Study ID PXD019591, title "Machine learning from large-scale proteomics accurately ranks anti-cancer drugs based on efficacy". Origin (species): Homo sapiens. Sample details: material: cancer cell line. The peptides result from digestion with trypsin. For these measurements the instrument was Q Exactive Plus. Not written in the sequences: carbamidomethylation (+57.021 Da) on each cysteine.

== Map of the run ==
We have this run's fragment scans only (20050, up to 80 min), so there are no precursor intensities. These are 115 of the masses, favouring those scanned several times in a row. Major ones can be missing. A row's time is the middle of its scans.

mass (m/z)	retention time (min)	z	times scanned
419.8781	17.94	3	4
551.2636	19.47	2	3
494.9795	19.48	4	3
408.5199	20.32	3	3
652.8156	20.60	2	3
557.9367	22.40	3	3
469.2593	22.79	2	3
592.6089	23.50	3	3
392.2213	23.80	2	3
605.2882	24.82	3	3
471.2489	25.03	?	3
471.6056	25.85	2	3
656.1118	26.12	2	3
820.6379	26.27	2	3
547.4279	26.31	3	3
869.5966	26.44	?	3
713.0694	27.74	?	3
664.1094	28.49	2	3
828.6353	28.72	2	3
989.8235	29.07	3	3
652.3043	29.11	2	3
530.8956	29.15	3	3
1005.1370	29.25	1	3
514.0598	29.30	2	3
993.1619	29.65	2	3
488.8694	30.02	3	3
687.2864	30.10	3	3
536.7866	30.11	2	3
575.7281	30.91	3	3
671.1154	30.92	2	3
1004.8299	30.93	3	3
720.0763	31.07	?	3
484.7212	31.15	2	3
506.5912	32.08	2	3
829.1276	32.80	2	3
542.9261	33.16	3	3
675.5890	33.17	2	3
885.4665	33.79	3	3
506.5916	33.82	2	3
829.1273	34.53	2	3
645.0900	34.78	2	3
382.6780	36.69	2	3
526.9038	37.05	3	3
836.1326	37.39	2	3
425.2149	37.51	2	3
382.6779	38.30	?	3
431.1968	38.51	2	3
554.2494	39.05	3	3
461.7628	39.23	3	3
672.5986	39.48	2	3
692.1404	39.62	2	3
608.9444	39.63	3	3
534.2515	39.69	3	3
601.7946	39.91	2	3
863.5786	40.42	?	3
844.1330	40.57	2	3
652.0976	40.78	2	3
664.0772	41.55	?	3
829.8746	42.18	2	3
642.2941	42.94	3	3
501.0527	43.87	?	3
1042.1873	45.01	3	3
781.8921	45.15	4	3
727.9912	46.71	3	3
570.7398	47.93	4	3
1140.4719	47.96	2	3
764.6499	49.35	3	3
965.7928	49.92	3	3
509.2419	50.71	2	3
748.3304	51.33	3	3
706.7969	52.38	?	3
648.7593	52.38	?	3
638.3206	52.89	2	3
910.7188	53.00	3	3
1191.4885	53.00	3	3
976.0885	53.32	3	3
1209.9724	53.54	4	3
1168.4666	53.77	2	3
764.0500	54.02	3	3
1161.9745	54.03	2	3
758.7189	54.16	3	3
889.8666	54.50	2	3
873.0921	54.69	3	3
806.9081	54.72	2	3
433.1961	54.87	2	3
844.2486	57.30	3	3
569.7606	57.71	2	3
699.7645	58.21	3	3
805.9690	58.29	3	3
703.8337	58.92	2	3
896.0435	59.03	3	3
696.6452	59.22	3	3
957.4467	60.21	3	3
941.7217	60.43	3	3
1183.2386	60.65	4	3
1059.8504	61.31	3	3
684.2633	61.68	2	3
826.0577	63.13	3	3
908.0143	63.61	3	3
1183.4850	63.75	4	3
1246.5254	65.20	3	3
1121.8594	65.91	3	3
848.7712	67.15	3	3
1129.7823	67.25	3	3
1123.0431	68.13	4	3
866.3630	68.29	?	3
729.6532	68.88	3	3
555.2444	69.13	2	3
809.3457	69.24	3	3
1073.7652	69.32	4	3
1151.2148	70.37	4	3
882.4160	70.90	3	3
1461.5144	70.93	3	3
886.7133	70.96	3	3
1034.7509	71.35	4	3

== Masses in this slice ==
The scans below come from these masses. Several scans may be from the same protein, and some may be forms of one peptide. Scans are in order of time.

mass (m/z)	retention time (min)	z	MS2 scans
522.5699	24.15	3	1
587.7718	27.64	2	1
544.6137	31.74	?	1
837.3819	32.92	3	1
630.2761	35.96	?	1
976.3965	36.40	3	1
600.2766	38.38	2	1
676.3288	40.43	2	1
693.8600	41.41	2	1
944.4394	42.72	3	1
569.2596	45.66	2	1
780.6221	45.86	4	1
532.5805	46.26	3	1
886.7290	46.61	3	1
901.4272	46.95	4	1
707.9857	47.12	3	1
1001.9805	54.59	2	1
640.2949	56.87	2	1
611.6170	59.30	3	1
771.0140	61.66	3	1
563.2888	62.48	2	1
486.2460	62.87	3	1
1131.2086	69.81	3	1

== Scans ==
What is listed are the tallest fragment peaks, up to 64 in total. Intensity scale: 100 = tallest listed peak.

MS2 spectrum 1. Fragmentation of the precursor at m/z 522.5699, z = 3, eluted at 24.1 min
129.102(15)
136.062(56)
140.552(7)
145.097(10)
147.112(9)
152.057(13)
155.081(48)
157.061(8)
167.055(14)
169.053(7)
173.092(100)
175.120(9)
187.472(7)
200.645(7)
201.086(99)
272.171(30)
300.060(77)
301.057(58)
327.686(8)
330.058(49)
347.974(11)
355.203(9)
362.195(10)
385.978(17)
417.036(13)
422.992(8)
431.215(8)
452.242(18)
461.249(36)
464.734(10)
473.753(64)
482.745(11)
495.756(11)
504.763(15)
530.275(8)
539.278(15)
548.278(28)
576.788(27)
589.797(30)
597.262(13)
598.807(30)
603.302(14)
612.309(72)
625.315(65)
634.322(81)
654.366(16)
Best hit: AEATSSPTS[Phospho]PERPR (85%)
Fragment matches:
129.102(15) "unknown"
136.062(56) "unknown"
140.552(7) "unknown"
145.097(10) "unknown"
147.112(9) "unknown"
152.057(13) "unknown"
155.081(48) "unknown"
157.061(8) "unknown"
167.055(14) "unknown"
169.053(7) "unknown"
173.092(100) "a(2)+"
175.120(9) "y(1)+"
187.472(7) "unknown"
200.645(7) "unknown"
201.086(99) "b(2)+"
272.171(30) "y(2)+"
300.060(77) "unknown"
301.057(58) "unknown"
327.686(8) "y(5)++"
330.058(49) "unknown"
347.974(11) "unknown"
355.203(9) "unknown"
362.195(10) "y(6)-H3PO4++"
385.978(17) "unknown"
417.036(13) "unknown"
422.992(8) "unknown"
431.215(8) "unknown"
452.242(18) "unknown"
461.249(36) "y(8)-H3PO4++"
464.734(10) "unknown"
473.753(64) "unknown"
482.745(11) "unknown"
495.756(11) "unknown"
504.763(15) "y(9)-H3PO4++"
530.275(8) "unknown"
539.278(15) "unknown"
548.278(28) "y(10)-H3PO4++"
576.788(27) "unknown"
589.797(30) "unknown"
597.262(13) "y(10)++"
598.807(30) "y(11)-H3PO4++"
603.302(14) "unknown"
612.309(72) "unknown"
625.315(65) "unknown"
634.322(81) "y(12)-H3PO4++"
654.366(16) "y(5)+"

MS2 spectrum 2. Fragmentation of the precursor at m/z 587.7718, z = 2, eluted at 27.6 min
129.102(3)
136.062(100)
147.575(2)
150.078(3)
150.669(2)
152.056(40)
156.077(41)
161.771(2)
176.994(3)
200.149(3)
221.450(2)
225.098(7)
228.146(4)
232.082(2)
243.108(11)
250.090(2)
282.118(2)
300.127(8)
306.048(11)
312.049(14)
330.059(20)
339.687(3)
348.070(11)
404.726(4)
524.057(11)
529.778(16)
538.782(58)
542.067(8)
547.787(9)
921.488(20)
Best hit: RAPS[Phospho]VANVGSH (99%)
Fragment matches:
129.102(3) "unknown"
136.062(100) "unknown"
147.575(2) "unknown"
150.078(3) "unknown"
150.669(2) "unknown"
152.056(40) "unknown"
156.077(41) "y(1)+"
161.771(2) "unknown"
176.994(3) "unknown"
200.149(3) "a(2)+"
221.450(2) "unknown"
225.098(7) "y(2)-H2O+"
228.146(4) "b(2)+"
232.082(2) "unknown"
243.108(11) "y(2)+"
250.090(2) "unknown"
282.118(2) "y(3)-H2O+"
300.127(8) "y(3)+"
306.048(11) "unknown"
312.049(14) "unknown"
330.059(20) "unknown"
339.687(3) "b(7)-H3PO4++"
348.070(11) "unknown"
404.726(4) "unknown"
524.057(11) "unknown"
529.778(16) "unknown"
538.782(58) "parent-H3PO4++"
542.067(8) "unknown"
547.787(9) "unknown"
921.488(20) "b(10)-H3PO4+"

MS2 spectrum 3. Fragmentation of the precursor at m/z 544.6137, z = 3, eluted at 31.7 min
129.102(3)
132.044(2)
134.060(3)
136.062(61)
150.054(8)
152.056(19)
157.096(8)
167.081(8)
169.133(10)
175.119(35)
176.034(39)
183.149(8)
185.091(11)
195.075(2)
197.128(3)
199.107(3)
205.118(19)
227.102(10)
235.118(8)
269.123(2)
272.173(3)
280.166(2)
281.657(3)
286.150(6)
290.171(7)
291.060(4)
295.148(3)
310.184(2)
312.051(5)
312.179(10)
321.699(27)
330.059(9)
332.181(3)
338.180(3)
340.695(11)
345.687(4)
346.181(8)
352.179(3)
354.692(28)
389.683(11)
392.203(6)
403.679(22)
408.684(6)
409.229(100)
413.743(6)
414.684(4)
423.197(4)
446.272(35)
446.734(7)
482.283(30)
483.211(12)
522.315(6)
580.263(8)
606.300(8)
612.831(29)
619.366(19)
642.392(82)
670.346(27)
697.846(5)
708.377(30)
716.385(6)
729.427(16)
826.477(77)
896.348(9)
Best hit: KRQS[Phospho]PEPSPVTLGR (99%)
Fragment matches:
129.102(3) "unknown"
132.044(2) "unknown"
134.060(3) "unknown"
136.062(61) "unknown"
150.054(8) "unknown"
152.056(19) "unknown"
157.096(8) "internal PS-CO"
167.081(8) "internal PS-H2O"
169.133(10) "internal PV-CO"
175.119(35) "y(1)+"
176.034(39) "unknown"
183.149(8) "unknown"
185.091(11) "internal PS"
195.075(2) "unknown"
197.128(3) "internal PV"
199.107(3) "internal PE-CO"
205.118(19) "unknown"
227.102(10) "internal PE"
235.118(8) "unknown"
269.123(2) "unknown"
272.173(3) "unknown"
280.166(2) "unknown"
281.657(3) "unknown"
286.150(6) "unknown"
290.171(7) "b(5)-H3PO4++"
291.060(4) "unknown"
295.148(3) "unknown"
310.184(2) "unknown"
312.051(5) "unknown"
312.179(10) "unknown"
321.699(27) "y(6)++"
330.059(9) "unknown"
332.181(3) "unknown"
338.180(3) "unknown"
340.695(11) "unknown"
345.687(4) "unknown"
346.181(8) "unknown"
352.179(3) "unknown"
354.692(28) "b(6)-H3PO4++"
389.683(11) "unknown"
392.203(6) "unknown"
403.679(22) "b(6)++"
408.684(6) "unknown"
409.229(100) "unknown"
413.743(6) "y(8)++"
414.684(4) "unknown"
423.197(4) "unknown"
446.272(35) "y(4)+"
446.734(7) "b(8)-H3PO4++"
482.283(30) "b(4)-H3PO4+"
483.211(12) "unknown"
522.315(6) "unknown"
580.263(8) "b(4)+"
606.300(8) "unknown"
612.831(29) "unknown"
619.366(19) "unknown"
642.392(82) "y(6)+"
670.346(27) "unknown"
697.846(5) "unknown"
708.377(30) "b(6)-H3PO4+"
716.385(6) "unknown"
729.427(16) "y(7)+"
826.477(77) "y(8)+"
896.348(9) "unknown"

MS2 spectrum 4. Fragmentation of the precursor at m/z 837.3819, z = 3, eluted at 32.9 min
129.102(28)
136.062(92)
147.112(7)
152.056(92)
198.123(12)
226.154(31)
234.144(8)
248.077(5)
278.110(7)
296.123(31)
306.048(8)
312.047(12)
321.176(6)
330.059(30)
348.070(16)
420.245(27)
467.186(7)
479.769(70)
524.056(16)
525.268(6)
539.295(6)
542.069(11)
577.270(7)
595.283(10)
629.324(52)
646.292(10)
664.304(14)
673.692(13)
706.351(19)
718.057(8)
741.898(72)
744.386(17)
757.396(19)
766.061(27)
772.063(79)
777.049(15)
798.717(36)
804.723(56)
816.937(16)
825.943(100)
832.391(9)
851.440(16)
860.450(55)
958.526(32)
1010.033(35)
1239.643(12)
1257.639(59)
Best hit: T[Phospho]PDGNKS[Phospho]PAPKPSDLRPGDVSSK (99%)
Fragment matches:
129.102(28) "y(1)-H2O+"
136.062(92) "unknown"
147.112(7) "y(1)+"
152.056(92) "unknown"
198.123(12) "unknown"
226.154(31) "internal PK"
234.144(8) "y(2)+"
248.077(5) "unknown"
278.110(7) "unknown"
296.123(31) "b(3)-H3PO4+"
306.048(8) "unknown"
312.047(12) "unknown"
321.176(6) "y(3)+"
330.059(30) "unknown"
348.070(16) "unknown"
420.245(27) "y(4)+"
467.186(7) "b(5)-H3PO4+"
479.769(70) "y(9)++"
524.056(16) "unknown"
525.268(6) "internal PKPSD"
539.295(6) "unknown"
542.069(11) "unknown"
577.270(7) "unknown"
595.283(10) "b(6)-H3PO4+"
629.324(52) "y(12)++"
646.292(10) "unknown"
664.304(14) "unknown"
673.692(13) "unknown"
706.351(19) "y(20)+++"
718.057(8) "unknown"
741.898(72) "y(14)++"
744.386(17) "unknown"
757.396(19) "unknown"
766.061(27) "unknown"
772.063(79) "unknown"
777.049(15) "unknown"
798.717(36) "unknown"
804.723(56) "parent-H3PO4+++"
816.937(16) "y(16)-H2O++"
825.943(100) "y(16)++"
832.391(9) "unknown"
851.440(16) "unknown"
860.450(55) "y(17)-H3PO4++"
958.526(32) "y(9)+"
1010.033(35) "y(20)-H3PO4++"
1239.643(12) "unknown"
1257.639(59) "y(12)+"

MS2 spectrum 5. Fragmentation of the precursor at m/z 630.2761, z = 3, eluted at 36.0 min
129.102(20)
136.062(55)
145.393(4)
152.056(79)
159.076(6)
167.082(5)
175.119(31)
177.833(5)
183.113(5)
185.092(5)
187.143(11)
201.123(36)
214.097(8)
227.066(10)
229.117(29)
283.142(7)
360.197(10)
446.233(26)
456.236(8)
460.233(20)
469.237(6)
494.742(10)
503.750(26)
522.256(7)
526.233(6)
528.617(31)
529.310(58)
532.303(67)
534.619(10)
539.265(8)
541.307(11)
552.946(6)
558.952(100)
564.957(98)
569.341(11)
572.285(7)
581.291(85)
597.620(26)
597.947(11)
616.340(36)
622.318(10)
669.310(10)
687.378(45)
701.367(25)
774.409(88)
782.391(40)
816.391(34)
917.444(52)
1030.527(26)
Best hit: T[Phospho]LSRCS[Phospho]LHSASPASVR (45%); TLS[Phospho]RCS[Phospho]LHSASPASVR (20%); T[Phospho]LS[Phospho]RCSLHSASPASVR (20%)
Localization is not certain.
Fragment matches under the best match:
129.102(20) "unknown"
136.062(55) "unknown"
145.393(4) "unknown"
152.056(79) "unknown"
159.076(6) "unknown"
167.082(5) "unknown"
175.119(31) "y(1)+"
177.833(5) "unknown"
183.113(5) "unknown"
185.092(5) "unknown"
187.143(11) "unknown"
201.123(36) "unknown"
214.097(8) "unknown"
227.066(10) "unknown"
229.117(29) "unknown"
283.142(7) "unknown"
360.197(10) "unknown"
446.233(26) "unknown"
456.236(8) "y(9)++"
460.233(20) "unknown"
469.237(6) "unknown"
494.742(10) "unknown"
503.750(26) "unknown"
522.256(7) "unknown"
526.233(6) "unknown"
528.617(31) "unknown"
529.310(58) "y(5)+"
532.303(67) "unknown"
534.619(10) "unknown"
539.265(8) "unknown"
541.307(11) "unknown"
552.946(6) "unknown"
558.952(100) "unknown"
564.957(98) "unknown"
569.341(11) "unknown"
572.285(7) "unknown"
581.291(85) "unknown"
597.620(26) "parent-H3PO4+++"
597.947(11) "unknown"
616.340(36) "y(6)+"
622.318(10) "unknown"
669.310(10) "unknown"
687.378(45) "y(7)+"
701.367(25) "unknown"
774.409(88) "y(8)+"
782.391(40) "unknown"
816.391(34) "unknown"
917.444(52) "unknown"
1030.527(26) "unknown"

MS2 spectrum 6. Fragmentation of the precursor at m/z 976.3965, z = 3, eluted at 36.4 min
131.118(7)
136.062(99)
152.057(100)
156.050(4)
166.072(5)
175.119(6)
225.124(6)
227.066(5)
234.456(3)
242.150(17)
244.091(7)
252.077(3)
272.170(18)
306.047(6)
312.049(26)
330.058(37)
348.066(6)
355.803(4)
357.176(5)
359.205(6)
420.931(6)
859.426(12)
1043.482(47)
Best hit: no reliable match

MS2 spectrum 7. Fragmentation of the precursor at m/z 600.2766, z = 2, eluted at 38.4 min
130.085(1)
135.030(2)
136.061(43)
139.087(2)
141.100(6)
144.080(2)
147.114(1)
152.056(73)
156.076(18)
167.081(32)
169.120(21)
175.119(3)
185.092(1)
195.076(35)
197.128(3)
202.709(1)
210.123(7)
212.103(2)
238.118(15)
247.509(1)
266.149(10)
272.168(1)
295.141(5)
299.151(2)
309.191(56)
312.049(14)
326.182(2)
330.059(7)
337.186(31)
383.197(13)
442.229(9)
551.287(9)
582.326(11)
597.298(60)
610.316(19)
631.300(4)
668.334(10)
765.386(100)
Best hit: AS[Phospho]PVPAPSSGLH (99%)
Fragment matches:
130.085(1) "unknown"
135.030(2) "unknown"
136.061(43) "unknown"
139.087(2) "unknown"
141.100(6) "unknown"
144.080(2) "unknown"
147.114(1) "unknown"
152.056(73) "unknown"
156.076(18) "y(1)+"
167.081(32) "internal PS-H2O"
169.120(21) "unknown"
175.119(3) "unknown"
185.092(1) "internal PS"
195.076(35) "unknown"
197.128(3) "internal PV"
202.709(1) "unknown"
210.123(7) "unknown"
212.103(2) "unknown"
238.118(15) "b(3)-H3PO4+"
247.509(1) "unknown"
266.149(10) "internal PAP"
272.168(1) "unknown"
295.141(5) "unknown"
299.151(2) "y(6)++"
309.191(56) "unknown"
312.049(14) "unknown"
326.182(2) "y(3)+"
330.059(7) "unknown"
337.186(31) "b(4)-H3PO4+"
383.197(13) "y(8)++"
442.229(9) "internal PSSGL"
551.287(9) "parent-H3PO4++"
582.326(11) "unknown"
597.298(60) "y(6)+"
610.316(19) "unknown"
631.300(4) "unknown"
668.334(10) "y(7)+"
765.386(100) "y(8)+"

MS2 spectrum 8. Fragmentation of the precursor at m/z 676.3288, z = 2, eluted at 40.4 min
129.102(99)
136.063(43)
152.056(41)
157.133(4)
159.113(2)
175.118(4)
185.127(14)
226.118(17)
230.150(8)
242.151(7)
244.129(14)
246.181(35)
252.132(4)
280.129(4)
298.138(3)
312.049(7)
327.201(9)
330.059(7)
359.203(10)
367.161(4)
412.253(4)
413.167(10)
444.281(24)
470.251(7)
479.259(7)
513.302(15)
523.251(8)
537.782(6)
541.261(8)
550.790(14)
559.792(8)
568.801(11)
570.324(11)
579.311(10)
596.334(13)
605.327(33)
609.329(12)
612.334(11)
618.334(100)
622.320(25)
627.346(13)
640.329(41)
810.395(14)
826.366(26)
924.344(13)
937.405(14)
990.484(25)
Best hit: [Gln->pyro-Glu]-QSVDKVTS[Phospho]PTKV (95%)
Fragment matches:
129.102(99) "unknown"
136.063(43) "unknown"
152.056(41) "unknown"
157.133(4) "unknown"
159.113(2) "unknown"
175.118(4) "unknown"
185.127(14) "unknown"
226.118(17) "unknown"
230.150(8) "unknown"
242.151(7) "unknown"
244.129(14) "unknown"
246.181(35) "y(2)+"
252.132(4) "unknown"
280.129(4) "b(3)-H2O+"
298.138(3) "b(3)+"
312.049(7) "unknown"
327.201(9) "internal PTK"
330.059(7) "unknown"
359.203(10) "unknown"
367.161(4) "unknown"
412.253(4) "unknown"
413.167(10) "b(4)+"
444.281(24) "y(4)+"
470.251(7) "y(8)++"
479.259(7) "unknown"
513.302(15) "y(5)-H3PO4+"
523.251(8) "b(5)-H2O+"
537.782(6) "unknown"
541.261(8) "b(5)+"
550.790(14) "unknown"
559.792(8) "unknown"
568.801(11) "b(11)-H3PO4++"
570.324(11) "unknown"
579.311(10) "unknown"
596.334(13) "unknown"
605.327(33) "unknown"
609.329(12) "unknown"
612.334(11) "a(6)+"
618.334(100) "unknown"
622.320(25) "b(6)-H2O+"
627.346(13) "unknown"
640.329(41) "b(6)+"
810.395(14) "b(8)-H3PO4+"
826.366(26) "unknown"
924.344(13) "unknown"
937.405(14) "unknown"
990.484(25) "unknown"

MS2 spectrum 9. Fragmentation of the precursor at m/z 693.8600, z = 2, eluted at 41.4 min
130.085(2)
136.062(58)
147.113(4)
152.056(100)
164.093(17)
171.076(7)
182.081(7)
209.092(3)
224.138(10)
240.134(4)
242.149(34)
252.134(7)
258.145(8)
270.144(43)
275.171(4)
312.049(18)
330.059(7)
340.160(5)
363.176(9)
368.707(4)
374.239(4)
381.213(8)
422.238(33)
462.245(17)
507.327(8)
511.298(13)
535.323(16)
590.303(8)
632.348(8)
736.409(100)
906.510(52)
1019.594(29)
Best hit: S[Phospho]TVLGLPQHVQK (50%); ST[Phospho]VLGLPQHVQK (50%)
Localization is not certain.
Fragment matches under the best match:
130.085(2) "y(1)-NH3+"
136.062(58) "unknown"
147.113(4) "y(1)+"
152.056(100) "unknown"
164.093(17) "unknown"
171.076(7) "b(2)-H3PO4+"
182.081(7) "unknown"
209.092(3) "unknown"
224.138(10) "unknown"
240.134(4) "unknown"
242.149(34) "unknown"
252.134(7) "unknown"
258.145(8) "y(2)-NH3+"
270.144(43) "b(3)-H3PO4+"
275.171(4) "y(2)+"
312.049(18) "unknown"
330.059(7) "unknown"
340.160(5) "unknown"
363.176(9) "internal PQH"
368.707(4) "y(6)++"
374.239(4) "y(3)+"
381.213(8) "unknown"
422.238(33) "unknown"
462.245(17) "internal PQHV"
507.327(8) "unknown"
511.298(13) "y(4)+"
535.323(16) "unknown"
590.303(8) "internal PQHVQ"
632.348(8) "unknown"
736.409(100) "y(6)+"
906.510(52) "y(8)+"
1019.594(29) "y(9)+"

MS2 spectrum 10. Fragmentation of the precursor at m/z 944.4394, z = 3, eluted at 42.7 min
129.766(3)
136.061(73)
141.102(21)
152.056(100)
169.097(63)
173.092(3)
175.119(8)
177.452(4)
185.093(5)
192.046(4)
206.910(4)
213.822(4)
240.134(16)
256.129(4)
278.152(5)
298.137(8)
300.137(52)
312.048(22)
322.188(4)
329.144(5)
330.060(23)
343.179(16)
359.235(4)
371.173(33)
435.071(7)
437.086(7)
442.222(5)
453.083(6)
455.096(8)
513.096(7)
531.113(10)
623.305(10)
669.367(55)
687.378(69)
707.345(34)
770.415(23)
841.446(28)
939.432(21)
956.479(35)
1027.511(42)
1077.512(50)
Best hit: PAMAPGSSHLGAPASTTTAADAT[Phospho]PSGSLAR (60%); PAMAPGSSHLGAPASTTTAADATPS[Phospho]GSLAR (20%); PAMAPGSSHLGAPASTTTAADATPSGS[Phospho]LAR (10%)
Localization is not certain.
Fragment matches under the best match:
129.766(3) "unknown"
136.061(73) "unknown"
141.102(21) "a(2)+"
152.056(100) "unknown"
169.097(63) "b(2)+"
173.092(3) "internal TA"
175.119(8) "y(1)+"
177.452(4) "unknown"
185.093(5) "internal PS"
192.046(4) "unknown"
206.910(4) "unknown"
213.822(4) "unknown"
240.134(16) "internal APA"
256.129(4) "internal PAS"
278.152(5) "unknown"
298.137(8) "unknown"
300.137(52) "b(3)+"
312.048(22) "unknown"
322.188(4) "unknown"
329.144(5) "internal PGSS"
330.060(23) "unknown"
343.179(16) "a(4)+"
359.235(4) "y(3)+"
371.173(33) "b(4)+"
435.071(7) "unknown"
437.086(7) "unknown"
442.222(5) "unknown"
453.083(6) "unknown"
455.096(8) "unknown"
513.096(7) "unknown"
531.113(10) "unknown"
623.305(10) "b(14)++"
669.367(55) "y(7)-H2O+"
687.378(69) "y(7)+"
707.345(34) "unknown"
770.415(23) "y(8)-H3PO4+"
841.446(28) "y(9)-H3PO4+"
939.432(21) "y(9)+"
956.479(35) "y(10)-H3PO4+"
1027.511(42) "y(11)-H3PO4+"
1077.512(50) "b(12)+"

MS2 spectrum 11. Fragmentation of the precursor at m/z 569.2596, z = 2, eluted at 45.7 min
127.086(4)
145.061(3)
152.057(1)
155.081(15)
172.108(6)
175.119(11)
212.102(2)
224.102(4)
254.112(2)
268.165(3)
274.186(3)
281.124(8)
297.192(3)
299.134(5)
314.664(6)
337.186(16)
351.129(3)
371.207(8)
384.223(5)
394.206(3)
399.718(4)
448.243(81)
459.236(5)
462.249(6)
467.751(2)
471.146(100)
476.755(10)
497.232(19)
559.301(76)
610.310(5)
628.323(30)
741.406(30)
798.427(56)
Best hit: SGPGLS[Phospho]PGMVR (99%)
Fragment matches:
127.086(4) "internal GP-CO"
145.061(3) "b(2)+"
152.057(1) "unknown"
155.081(15) "internal GP"
172.108(6) "unknown"
175.119(11) "y(1)+"
212.102(2) "internal GPG"
224.102(4) "b(3)-H2O+"
254.112(2) "unknown"
268.165(3) "internal PGL"
274.186(3) "y(2)+"
281.124(8) "b(4)-H2O+"
297.192(3) "unknown"
299.134(5) "b(4)+"
314.664(6) "y(6)-H3PO4++"
337.186(16) "unknown"
351.129(3) "unknown"
371.207(8) "y(7)-H3PO4++"
384.223(5) "unknown"
394.206(3) "b(5)-H2O+"
399.718(4) "y(8)-H3PO4++"
448.243(81) "y(9)-H3PO4++"
459.236(5) "unknown"
462.249(6) "y(4)+"
467.751(2) "unknown"
471.146(100) "unknown"
476.755(10) "y(10)-H3PO4++"
497.232(19) "y(9)++"
559.301(76) "y(5)+"
610.310(5) "unknown"
628.323(30) "y(6)-H3PO4+"
741.406(30) "y(7)-H3PO4+"
798.427(56) "y(8)-H3PO4+"

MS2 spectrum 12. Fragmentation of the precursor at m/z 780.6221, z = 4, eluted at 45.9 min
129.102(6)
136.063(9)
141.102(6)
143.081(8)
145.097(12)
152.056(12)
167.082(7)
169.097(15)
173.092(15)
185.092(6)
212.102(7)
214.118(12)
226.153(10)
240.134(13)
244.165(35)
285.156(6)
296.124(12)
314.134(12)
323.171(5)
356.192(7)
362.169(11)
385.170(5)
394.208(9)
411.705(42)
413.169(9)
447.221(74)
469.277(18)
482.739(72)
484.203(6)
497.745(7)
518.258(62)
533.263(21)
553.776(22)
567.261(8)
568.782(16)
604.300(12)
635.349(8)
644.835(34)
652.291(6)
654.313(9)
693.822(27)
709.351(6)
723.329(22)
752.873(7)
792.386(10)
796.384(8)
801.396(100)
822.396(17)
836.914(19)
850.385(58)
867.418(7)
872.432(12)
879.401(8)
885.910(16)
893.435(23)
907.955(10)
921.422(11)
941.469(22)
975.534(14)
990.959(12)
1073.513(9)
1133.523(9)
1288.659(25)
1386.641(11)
Best hit: TAPAAPAEDAVAAAAAAPSEPSEPSRPS[Phospho]PQPK (85%); TAPAAPAEDAVAAAAAAPSEPSEPS[Phospho]RPSPQPK (5%)
Localization is not certain.
Fragment matches under the best match:
129.102(6) "y(1)-H2O+"
136.063(9) "unknown"
141.102(6) "internal AP-CO"
143.081(8) "internal AA"
145.097(12) "a(2)+"
152.056(12) "unknown"
167.082(7) "internal PS-H2O"
169.097(15) "internal AP"
173.092(15) "b(2)+"
185.092(6) "internal PS"
212.102(7) "unknown"
214.118(12) "internal AAA"
226.153(10) "y(2)-H2O+"
240.134(13) "internal APA"
244.165(35) "y(2)+"
285.156(6) "internal AAAA"
296.124(12) "internal PSE-H2O"
314.134(12) "internal PSE"
323.171(5) "b(4)-H2O+"
356.192(7) "unknown"
362.169(11) "unknown"
385.170(5) "internal APSE"
394.208(9) "b(5)-H2O+"
411.705(42) "unknown"
413.169(9) "internal PAED"
447.221(74) "unknown"
469.277(18) "y(4)+"
482.739(72) "unknown"
484.203(6) "internal PAEDA"
497.745(7) "unknown"
518.258(62) "unknown"
533.263(21) "unknown"
553.776(22) "unknown"
567.261(8) "y(15)+++"
568.782(16) "unknown"
604.300(12) "unknown"
635.349(8) "y(6)-H3PO4+"
644.835(34) "y(12)-H3PO4++"
652.291(6) "unknown"
654.313(9) "unknown"
693.822(27) "y(12)++"
709.351(6) "b(8)+"
723.329(22) "unknown"
752.873(7) "y(14)-H3PO4++"
792.386(10) "unknown"
796.384(8) "unknown"
801.396(100) "y(15)-H3PO4++"
822.396(17) "unknown"
836.914(19) "y(16)-H3PO4++"
850.385(58) "y(15)++"
867.418(7) "unknown"
872.432(12) "y(17)-H3PO4++"
879.401(8) "unknown"
885.910(16) "y(16)++"
893.435(23) "unknown"
907.955(10) "y(18)-H3PO4++"
921.422(11) "y(17)++"
941.469(22) "unknown"
975.534(14) "y(9)-H3PO4+"
990.959(12) "unknown"
1073.513(9) "y(9)+"
1133.523(9) "unknown"
1288.659(25) "y(12)-H3PO4+"
1386.641(11) "y(12)+"

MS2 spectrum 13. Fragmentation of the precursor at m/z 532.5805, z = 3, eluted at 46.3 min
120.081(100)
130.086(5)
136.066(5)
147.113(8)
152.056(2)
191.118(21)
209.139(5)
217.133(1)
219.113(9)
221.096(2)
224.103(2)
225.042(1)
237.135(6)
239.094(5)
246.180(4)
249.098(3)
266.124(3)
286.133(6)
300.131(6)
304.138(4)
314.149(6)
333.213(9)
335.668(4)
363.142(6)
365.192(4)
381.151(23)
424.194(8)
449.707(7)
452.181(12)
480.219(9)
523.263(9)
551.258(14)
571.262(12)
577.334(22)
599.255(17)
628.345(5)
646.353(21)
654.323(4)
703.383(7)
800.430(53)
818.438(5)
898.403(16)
Best hit: FADQHVPGS[Phospho]PFSVK (99%)
Fragment matches:
120.081(100) "Imm-F"
130.086(5) "y(1)-NH3+"
136.066(5) "unknown"
147.113(8) "y(1)+"
152.056(2) "unknown"
191.118(21) "a(2)+"
209.139(5) "internal HV-CO"
217.133(1) "unknown"
219.113(9) "b(2)+"
221.096(2) "unknown"
224.103(2) "unknown"
225.042(1) "unknown"
237.135(6) "internal HV"
239.094(5) "unknown"
246.180(4) "y(2)+"
249.098(3) "unknown"
266.124(3) "internal QH"
286.133(6) "unknown"
300.131(6) "b(5)++"
304.138(4) "unknown"
314.149(6) "unknown"
333.213(9) "y(3)+"
335.668(4) "unknown"
363.142(6) "unknown"
365.192(4) "internal QHV"
381.151(23) "internal DQH"
424.194(8) "unknown"
449.707(7) "y(8)++"
452.181(12) "unknown"
480.219(9) "internal DQHV"
523.263(9) "unknown"
551.258(14) "unknown"
571.262(12) "a(5)+"
577.334(22) "y(5)+"
599.255(17) "b(5)+"
628.345(5) "unknown"
646.353(21) "y(6)-H3PO4+"
654.323(4) "unknown"
703.383(7) "y(7)-H3PO4+"
800.430(53) "y(8)-H3PO4+"
818.438(5) "unknown"
898.403(16) "y(8)+"

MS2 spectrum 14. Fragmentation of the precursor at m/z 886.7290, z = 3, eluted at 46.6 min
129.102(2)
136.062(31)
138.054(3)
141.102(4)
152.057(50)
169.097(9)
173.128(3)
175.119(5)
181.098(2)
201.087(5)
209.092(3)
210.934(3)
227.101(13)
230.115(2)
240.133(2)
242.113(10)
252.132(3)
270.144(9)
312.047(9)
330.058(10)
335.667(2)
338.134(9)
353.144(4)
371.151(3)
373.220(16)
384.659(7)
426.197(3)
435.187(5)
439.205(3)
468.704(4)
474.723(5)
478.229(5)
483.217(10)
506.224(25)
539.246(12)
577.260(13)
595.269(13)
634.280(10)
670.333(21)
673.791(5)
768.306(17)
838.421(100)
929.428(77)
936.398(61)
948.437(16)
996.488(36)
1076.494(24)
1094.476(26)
Best hit: EPEPAAGPQAEESATVSAPAPMS[Phospho]PTR (90%)
Fragment matches:
129.102(2) "unknown"
136.062(31) "unknown"
138.054(3) "unknown"
141.102(4) "internal PA-CO"
152.057(50) "unknown"
169.097(9) "internal PA"
173.128(3) "unknown"
175.119(5) "y(1)+"
181.098(2) "unknown"
201.087(5) "internal AE"
209.092(3) "b(2)-H2O+"
210.934(3) "unknown"
227.101(13) "b(2)+"
230.115(2) "unknown"
240.133(2) "internal PAA"
242.113(10) "unknown"
252.132(3) "unknown"
270.144(9) "unknown"
312.047(9) "unknown"
330.058(10) "unknown"
335.667(2) "y(6)-H3PO4++"
338.134(9) "b(3)-H2O+"
353.144(4) "unknown"
371.151(3) "unknown"
373.220(16) "y(3)+"
384.659(7) "y(6)++"
426.197(3) "internal PQAE"
435.187(5) "b(4)-H2O+"
439.205(3) "unknown"
468.704(4) "y(8)++"
474.723(5) "unknown"
478.229(5) "unknown"
483.217(10) "unknown"
506.224(25) "b(5)-H2O+"
539.246(12) "unknown"
577.260(13) "b(6)-H2O+"
595.269(13) "b(6)+"
634.280(10) "b(7)-H2O+"
670.333(21) "y(6)-H3PO4+"
673.791(5) "unknown"
768.306(17) "y(6)+"
838.421(100) "y(8)-H3PO4+"
929.428(77) "unknown"
936.398(61) "y(8)+"
948.437(16) "b(10)+"
996.488(36) "y(10)-H3PO4+"
1076.494(24) "unknown"
1094.476(26) "y(10)+"

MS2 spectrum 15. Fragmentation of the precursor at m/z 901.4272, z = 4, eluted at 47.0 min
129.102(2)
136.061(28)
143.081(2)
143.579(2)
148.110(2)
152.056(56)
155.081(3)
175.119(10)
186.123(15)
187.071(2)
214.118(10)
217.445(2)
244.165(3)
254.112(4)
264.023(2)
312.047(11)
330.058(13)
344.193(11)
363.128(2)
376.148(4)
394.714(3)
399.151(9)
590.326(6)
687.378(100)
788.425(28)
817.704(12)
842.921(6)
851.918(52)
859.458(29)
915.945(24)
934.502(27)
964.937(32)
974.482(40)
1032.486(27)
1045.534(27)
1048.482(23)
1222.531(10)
Best hit: NVLS[Phospho]DSRPAMAPGSSHLGAPASTTTAADATPSGSLAR (45%); NVLSDS[Phospho]RPAMAPGSSHLGAPASTTTAADATPSGSLAR (35%)
Localization is not certain.
Fragment matches under the best match:
129.102(2) "unknown"
136.061(28) "unknown"
143.081(2) "internal AA"
143.579(2) "unknown"
148.110(2) "unknown"
152.056(56) "unknown"
155.081(3) "internal PG"
175.119(10) "y(1)+"
186.123(15) "a(2)+"
187.071(2) "internal AD"
214.118(10) "b(2)+"
217.445(2) "unknown"
244.165(3) "unknown"
254.112(4) "unknown"
264.023(2) "unknown"
312.047(11) "unknown"
330.058(13) "unknown"
344.193(11) "y(7)++"
363.128(2) "unknown"
376.148(4) "unknown"
394.714(3) "y(8)++"
399.151(9) "unknown"
590.326(6) "y(6)+"
687.378(100) "y(7)+"
788.425(28) "y(8)+"
817.704(12) "unknown"
842.921(6) "unknown"
851.918(52) "b(17)-H3PO4++"
859.458(29) "y(9)+"
915.945(24) "b(19)-H3PO4++"
934.502(27) "unknown"
964.937(32) "b(19)++"
974.482(40) "y(10)+"
1032.486(27) "unknown"
1045.534(27) "y(11)+"
1048.482(23) "unknown"
1222.531(10) "b(11)+"

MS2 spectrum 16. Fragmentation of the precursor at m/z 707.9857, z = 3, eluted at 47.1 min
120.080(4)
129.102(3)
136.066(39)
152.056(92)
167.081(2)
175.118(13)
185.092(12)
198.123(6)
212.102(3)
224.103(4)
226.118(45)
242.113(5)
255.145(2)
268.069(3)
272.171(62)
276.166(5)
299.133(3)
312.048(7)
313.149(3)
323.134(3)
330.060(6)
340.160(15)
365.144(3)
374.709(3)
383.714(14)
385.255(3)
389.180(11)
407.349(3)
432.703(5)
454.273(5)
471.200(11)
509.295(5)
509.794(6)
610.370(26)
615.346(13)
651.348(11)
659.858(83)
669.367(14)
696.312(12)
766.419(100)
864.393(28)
Best hit: NPQMPQYSSPQPGSALS[Phospho]PR (98%)
Fragment matches:
120.080(4) "unknown"
129.102(3) "unknown"
136.066(39) "unknown"
152.056(92) "unknown"
167.081(2) "internal SP-H2O"
175.118(13) "y(1)+"
185.092(12) "internal SP"
198.123(6) "internal PQ-CO"
212.102(3) "b(2)+"
224.103(4) "internal PGS-H2O"
226.118(45) "internal PQ"
242.113(5) "internal PGS"
255.145(2) "y(2)-NH3+"
268.069(3) "unknown"
272.171(62) "y(2)+"
276.166(5) "unknown"
299.133(3) "unknown"
312.048(7) "unknown"
313.149(3) "internal SPQ"
323.134(3) "b(3)-NH3+"
330.060(6) "unknown"
340.160(15) "b(3)+"
365.144(3) "unknown"
374.709(3) "unknown"
383.714(14) "y(8)-H3PO4++"
385.255(3) "unknown"
389.180(11) "internal PQY"
407.349(3) "unknown"
432.703(5) "y(8)++"
454.273(5) "y(4)-H3PO4+"
471.200(11) "b(4)+"
509.295(5) "unknown"
509.794(6) "unknown"
610.370(26) "unknown"
615.346(13) "unknown"
651.348(11) "unknown"
659.858(83) "unknown"
669.367(14) "y(7)-H3PO4+"
696.312(12) "b(6)+"
766.419(100) "y(8)-H3PO4+"
864.393(28) "y(8)+"

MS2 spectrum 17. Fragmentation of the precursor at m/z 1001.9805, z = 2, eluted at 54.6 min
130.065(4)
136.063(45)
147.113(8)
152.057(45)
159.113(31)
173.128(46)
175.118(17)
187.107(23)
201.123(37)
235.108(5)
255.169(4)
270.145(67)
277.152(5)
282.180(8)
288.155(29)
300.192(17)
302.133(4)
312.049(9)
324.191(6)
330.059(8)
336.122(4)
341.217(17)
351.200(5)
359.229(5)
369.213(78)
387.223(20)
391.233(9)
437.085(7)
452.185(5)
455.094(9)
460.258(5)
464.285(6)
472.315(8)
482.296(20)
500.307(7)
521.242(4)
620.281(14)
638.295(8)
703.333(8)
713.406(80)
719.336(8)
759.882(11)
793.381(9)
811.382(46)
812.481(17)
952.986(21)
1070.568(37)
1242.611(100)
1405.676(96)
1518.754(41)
Best hit: SISVLYGDEEVPRS[Phospho]PFK (99%)
Fragment matches:
130.065(4) "unknown"
136.063(45) "unknown"
147.113(8) "y(1)+"
152.057(45) "unknown"
159.113(31) "internal SV-CO"
173.128(46) "a(2)+"
175.118(17) "unknown"
187.107(23) "internal SV"
201.123(37) "b(2)+"
235.108(5) "unknown"
255.169(4) "unknown"
270.145(67) "b(3)-H2O+"
277.152(5) "y(2)-NH3+"
282.180(8) "internal ISV-H2O"
288.155(29) "b(3)+"
300.192(17) "internal ISV"
302.133(4) "unknown"
312.049(9) "unknown"
324.191(6) "unknown"
330.059(8) "unknown"
336.122(4) "unknown"
341.217(17) "unknown"
351.200(5) "unknown"
359.229(5) "a(4)+"
369.213(78) "b(4)-H2O+"
387.223(20) "b(4)+"
391.233(9) "y(3)+"
437.085(7) "unknown"
452.185(5) "unknown"
455.094(9) "unknown"
460.258(5) "y(4)-H3PO4+"
464.285(6) "unknown"
472.315(8) "a(5)+"
482.296(20) "b(5)-H2O+"
500.307(7) "b(5)+"
521.242(4) "unknown"
620.281(14) "unknown"
638.295(8) "unknown"
703.333(8) "y(12)-H3PO4++"
713.406(80) "y(6)-H3PO4+"
719.336(8) "unknown"
759.882(11) "y(13)-H3PO4++"
793.381(9) "y(6)-H2O+"
811.382(46) "y(6)+"
812.481(17) "y(7)-H3PO4+"
952.986(21) "parent-H3PO4++"
1070.568(37) "y(9)-H3PO4+"
1242.611(100) "y(11)-H3PO4+"
1405.676(96) "y(12)-H3PO4+"
1518.754(41) "y(13)-H3PO4+"

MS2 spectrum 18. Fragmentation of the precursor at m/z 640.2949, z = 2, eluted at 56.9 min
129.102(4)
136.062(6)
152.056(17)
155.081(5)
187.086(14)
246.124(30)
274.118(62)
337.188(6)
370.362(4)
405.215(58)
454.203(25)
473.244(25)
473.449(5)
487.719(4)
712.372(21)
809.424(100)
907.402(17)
Best hit: SWVPGLS[Phospho]PGGSR (90%)
Fragment matches:
129.102(4) "unknown"
136.062(6) "unknown"
152.056(17) "unknown"
155.081(5) "internal PG"
187.086(14) "unknown"
246.124(30) "a(2)+"
274.118(62) "b(2)+"
337.188(6) "unknown"
370.362(4) "unknown"
405.215(58) "y(9)-H3PO4++"
454.203(25) "y(9)++"
473.244(25) "y(5)+"
473.449(5) "unknown"
487.719(4) "unknown"
712.372(21) "y(8)-H3PO4+"
809.424(100) "y(9)-H3PO4+"
907.402(17) "y(9)+"

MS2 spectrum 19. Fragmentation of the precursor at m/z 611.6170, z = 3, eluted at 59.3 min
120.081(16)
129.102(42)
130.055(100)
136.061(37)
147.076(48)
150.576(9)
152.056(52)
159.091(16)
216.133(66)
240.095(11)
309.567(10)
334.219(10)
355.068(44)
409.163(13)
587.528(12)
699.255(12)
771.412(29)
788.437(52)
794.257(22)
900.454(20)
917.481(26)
Best hit: SKT[Phospho]FDWAEFRPIQQ (60%); S[Phospho]KTFDWAEFRPIQQ (25%)
Localization is not certain.
Fragment matches under the best match:
120.081(16) "Imm-F"
129.102(42) "unknown"
130.055(100) "unknown"
136.061(37) "unknown"
147.076(48) "y(1)+"
150.576(9) "unknown"
152.056(52) "unknown"
159.091(16) "Imm-W"
216.133(66) "b(2)+"
240.095(11) "unknown"
309.567(10) "unknown"
334.219(10) "unknown"
355.068(44) "unknown"
409.163(13) "unknown"
587.528(12) "unknown"
699.255(12) "unknown"
771.412(29) "y(6)-NH3+"
788.437(52) "y(6)+"
794.257(22) "unknown"
900.454(20) "y(7)-NH3+"
917.481(26) "y(7)+"

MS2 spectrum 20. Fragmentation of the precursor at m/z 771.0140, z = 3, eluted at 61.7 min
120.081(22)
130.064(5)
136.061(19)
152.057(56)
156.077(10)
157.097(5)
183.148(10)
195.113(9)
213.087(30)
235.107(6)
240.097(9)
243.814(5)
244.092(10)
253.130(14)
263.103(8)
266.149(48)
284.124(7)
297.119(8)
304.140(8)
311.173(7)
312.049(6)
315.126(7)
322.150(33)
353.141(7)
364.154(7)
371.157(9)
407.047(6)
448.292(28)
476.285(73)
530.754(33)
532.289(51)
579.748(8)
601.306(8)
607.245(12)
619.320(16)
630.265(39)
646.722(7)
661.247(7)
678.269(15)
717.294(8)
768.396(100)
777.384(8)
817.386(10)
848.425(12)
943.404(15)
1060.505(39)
Best hit: DFTNEAPPAPLPDASASPLS[Phospho]PH (99%)
Fragment matches:
120.081(22) "Imm-F"
130.064(5) "unknown"
136.061(19) "unknown"
152.057(56) "unknown"
156.077(10) "y(1)+"
157.097(5) "unknown"
183.148(10) "unknown"
195.113(9) "internal PP"
213.087(30) "internal PD"
235.107(6) "a(2)+"
240.097(9) "unknown"
243.814(5) "unknown"
244.092(10) "internal NE"
253.130(14) "y(2)+"
263.103(8) "b(2)+"
266.149(48) "internal APP"
284.124(7) "internal PDA"
297.119(8) "unknown"
304.140(8) "unknown"
311.173(7) "unknown"
312.049(6) "unknown"
315.126(7) "unknown"
322.150(33) "y(3)-H3PO4+"
353.141(7) "unknown"
364.154(7) "b(3)+"
371.157(9) "internal PDAS"
407.047(6) "unknown"
448.292(28) "unknown"
476.285(73) "internal PPAPL"
530.754(33) "y(11)-H3PO4++"
532.289(51) "y(5)-H3PO4+"
579.748(8) "y(11)++"
601.306(8) "unknown"
607.245(12) "b(5)+"
619.320(16) "y(6)-H3PO4+"
630.265(39) "y(5)+"
646.722(7) "unknown"
661.247(7) "b(6)-NH3+"
678.269(15) "b(6)+"
717.294(8) "y(6)+"
768.396(100) "y(16)-H3PO4++"
777.384(8) "y(8)-H3PO4+"
817.386(10) "y(16)++"
848.425(12) "y(9)-H3PO4+"
943.404(15) "b(9)+"
1060.505(39) "y(11)-H3PO4+"

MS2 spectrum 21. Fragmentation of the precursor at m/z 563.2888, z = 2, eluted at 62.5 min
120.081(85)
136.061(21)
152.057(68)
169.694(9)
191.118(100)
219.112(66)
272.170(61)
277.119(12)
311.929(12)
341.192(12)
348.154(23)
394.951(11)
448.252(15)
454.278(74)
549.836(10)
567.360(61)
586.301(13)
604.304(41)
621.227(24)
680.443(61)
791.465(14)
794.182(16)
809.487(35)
Best hit: AFELILS[Phospho]PR (99%)
Fragment matches:
120.081(85) "Imm-F"
136.061(21) "unknown"
152.057(68) "unknown"
169.694(9) "unknown"
191.118(100) "a(2)+"
219.112(66) "b(2)+"
272.170(61) "y(2)+"
277.119(12) "internal FE"
311.929(12) "unknown"
341.192(12) "y(3)-H3PO4+"
348.154(23) "b(3)+"
394.951(11) "unknown"
448.252(15) "unknown"
454.278(74) "y(4)-H3PO4+"
549.836(10) "unknown"
567.360(61) "y(5)-H3PO4+"
586.301(13) "unknown"
604.304(41) "unknown"
621.227(24) "unknown"
680.443(61) "y(6)-H3PO4+"
791.465(14) "unknown"
794.182(16) "unknown"
809.487(35) "y(7)-H3PO4+"

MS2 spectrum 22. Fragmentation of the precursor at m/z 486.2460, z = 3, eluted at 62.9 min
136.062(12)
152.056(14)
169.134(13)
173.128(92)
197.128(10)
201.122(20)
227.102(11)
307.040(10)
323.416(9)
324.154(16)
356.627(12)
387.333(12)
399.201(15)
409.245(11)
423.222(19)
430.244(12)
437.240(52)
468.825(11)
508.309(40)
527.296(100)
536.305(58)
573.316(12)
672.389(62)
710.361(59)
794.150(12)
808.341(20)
Best hit: no peptide assigned

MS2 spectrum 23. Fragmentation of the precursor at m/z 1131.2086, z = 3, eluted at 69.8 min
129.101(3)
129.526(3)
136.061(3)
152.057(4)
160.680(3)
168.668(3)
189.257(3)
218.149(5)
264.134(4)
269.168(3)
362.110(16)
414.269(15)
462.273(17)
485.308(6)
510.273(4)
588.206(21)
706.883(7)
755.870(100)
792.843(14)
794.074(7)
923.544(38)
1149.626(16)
Best hit: IPPMLS[Phospho]PVHVQDSTDLAPPS[Phospho]PEPPMLAPVAK (45%); IPPMLSPVHVQDS[Phospho]TDLAPPS[Phospho]PEPPMLAPVAK (10%)
Localization is not certain.
Fragment matches under the best match:
129.101(3) "y(1)-H2O+"
129.526(3) "unknown"
136.061(3) "unknown"
152.057(4) "unknown"
160.680(3) "unknown"
168.668(3) "unknown"
189.257(3) "unknown"
218.149(5) "y(2)+"
264.134(4) "unknown"
269.168(3) "unknown"
362.110(16) "internal PPS[Phospho]"
414.269(15) "y(4)+"
462.273(17) "y(9)++"
485.308(6) "y(5)+"
510.273(4) "internal PPMLA"
588.206(21) "internal PPS[Phospho]PE"
706.883(7) "y(14)-H3PO4++"
755.870(100) "y(14)++"
792.843(14) "unknown"
794.074(7) "unknown"
923.544(38) "y(9)+"
1149.626(16) "y(11)+"

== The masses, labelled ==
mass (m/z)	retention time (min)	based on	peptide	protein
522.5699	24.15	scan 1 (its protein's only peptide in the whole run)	AEATSSPTS[Phospho]PERPR	MMTAG2 (rests on one peptide)
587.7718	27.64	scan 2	RAPS[Phospho]VANVGSH	FLNA
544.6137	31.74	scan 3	KRQS[Phospho]PEPSPVTLGR	BAZ1A
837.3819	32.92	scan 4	T[Phospho]PDGNKS[Phospho]PAPKPSDLRPGDVSSK	CALD1 (or a close relative)
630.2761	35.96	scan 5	T[Phospho]LSRCS[Phospho]LHSASPASVR (site uncertain)	NHSL3
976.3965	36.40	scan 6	not assigned	-
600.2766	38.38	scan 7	AS[Phospho]PVPAPSSGLH	NHSL3
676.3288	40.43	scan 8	[Gln->pyro-Glu]-QSVDKVTS[Phospho]PTKV	CALD1 (or a close relative)
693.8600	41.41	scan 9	S[Phospho]TVLGLPQHVQK (site uncertain)	NHSL3
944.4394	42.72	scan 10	PAMAPGSSHLGAPASTTTAADAT[Phospho]PSGSLAR (site uncertain)	CORO1B
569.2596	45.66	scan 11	SGPGLS[Phospho]PGMVR	FLNA
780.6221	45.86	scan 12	TAPAAPAEDAVAAAAAAPSEPSEPSRPS[Phospho]PQPK (site uncertain)	PHLDA2
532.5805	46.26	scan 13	FADQHVPGS[Phospho]PFSVK	FLNA
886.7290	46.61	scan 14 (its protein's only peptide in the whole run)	EPEPAAGPQAEESATVSAPAPMS[Phospho]PTR	SCNM1 (rests on one peptide)
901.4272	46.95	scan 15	NVLS[Phospho]DSRPAMAPGSSHLGAPASTTTAADATPSGSLAR (site uncertain)	CORO1B
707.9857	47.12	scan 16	NPQMPQYSSPQPGSALS[Phospho]PR	ARID1A
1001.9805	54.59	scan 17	SISVLYGDEEVPRS[Phospho]PFK	FLNA
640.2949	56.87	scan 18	SWVPGLS[Phospho]PGGSR	NHSL3
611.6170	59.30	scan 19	SKT[Phospho]FDWAEFRPIQQ (site uncertain)	MPRIP
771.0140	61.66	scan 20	DFTNEAPPAPLPDASASPLS[Phospho]PH	MPRIP
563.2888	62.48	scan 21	AFELILS[Phospho]PR	STMN1
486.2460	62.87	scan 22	not assigned	-
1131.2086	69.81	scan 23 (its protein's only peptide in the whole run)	IPPMLS[Phospho]PVHVQDSTDLAPPS[Phospho]PEPPMLAPVAK (only a guess)	TAF3, if the peptide is right (rests on one peptide)

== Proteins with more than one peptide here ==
- Scans 2, 11, 13 and 17: 4 peptides of Filamin-A (FLNA, P21333). These scans cover residues 1454-1464, 1520-1536, 2120-2133 and 2149-2159 of its 2647 residues.
- Scans 4 and 8: 2 peptides of Isoform 4 of Caldesmon (CALD1, Q05682-4). These scans cover residues 498-520 and 527-538 of its 538 residues. Each could also come from a close relative.
- Scans 5, 7, 9 and 18: 4 peptides of NHS-like protein 3 (NHSL3, Q9P206). These scans cover residues 161-172, 317-332, 498-509 and 861-872 of its 1035 residues.
- Scans 10 and 15: 2 peptides of Coronin-1B (CORO1B, Q9BR76). These scans cover residues 410-446 of its 489 residues.
- Scans 19 and 20: 2 peptides of Myosin phosphatase Rho-interacting protein (MPRIP, Q6WCQ1). These scans cover residues 346-367 and 540-553 of its 1025 residues.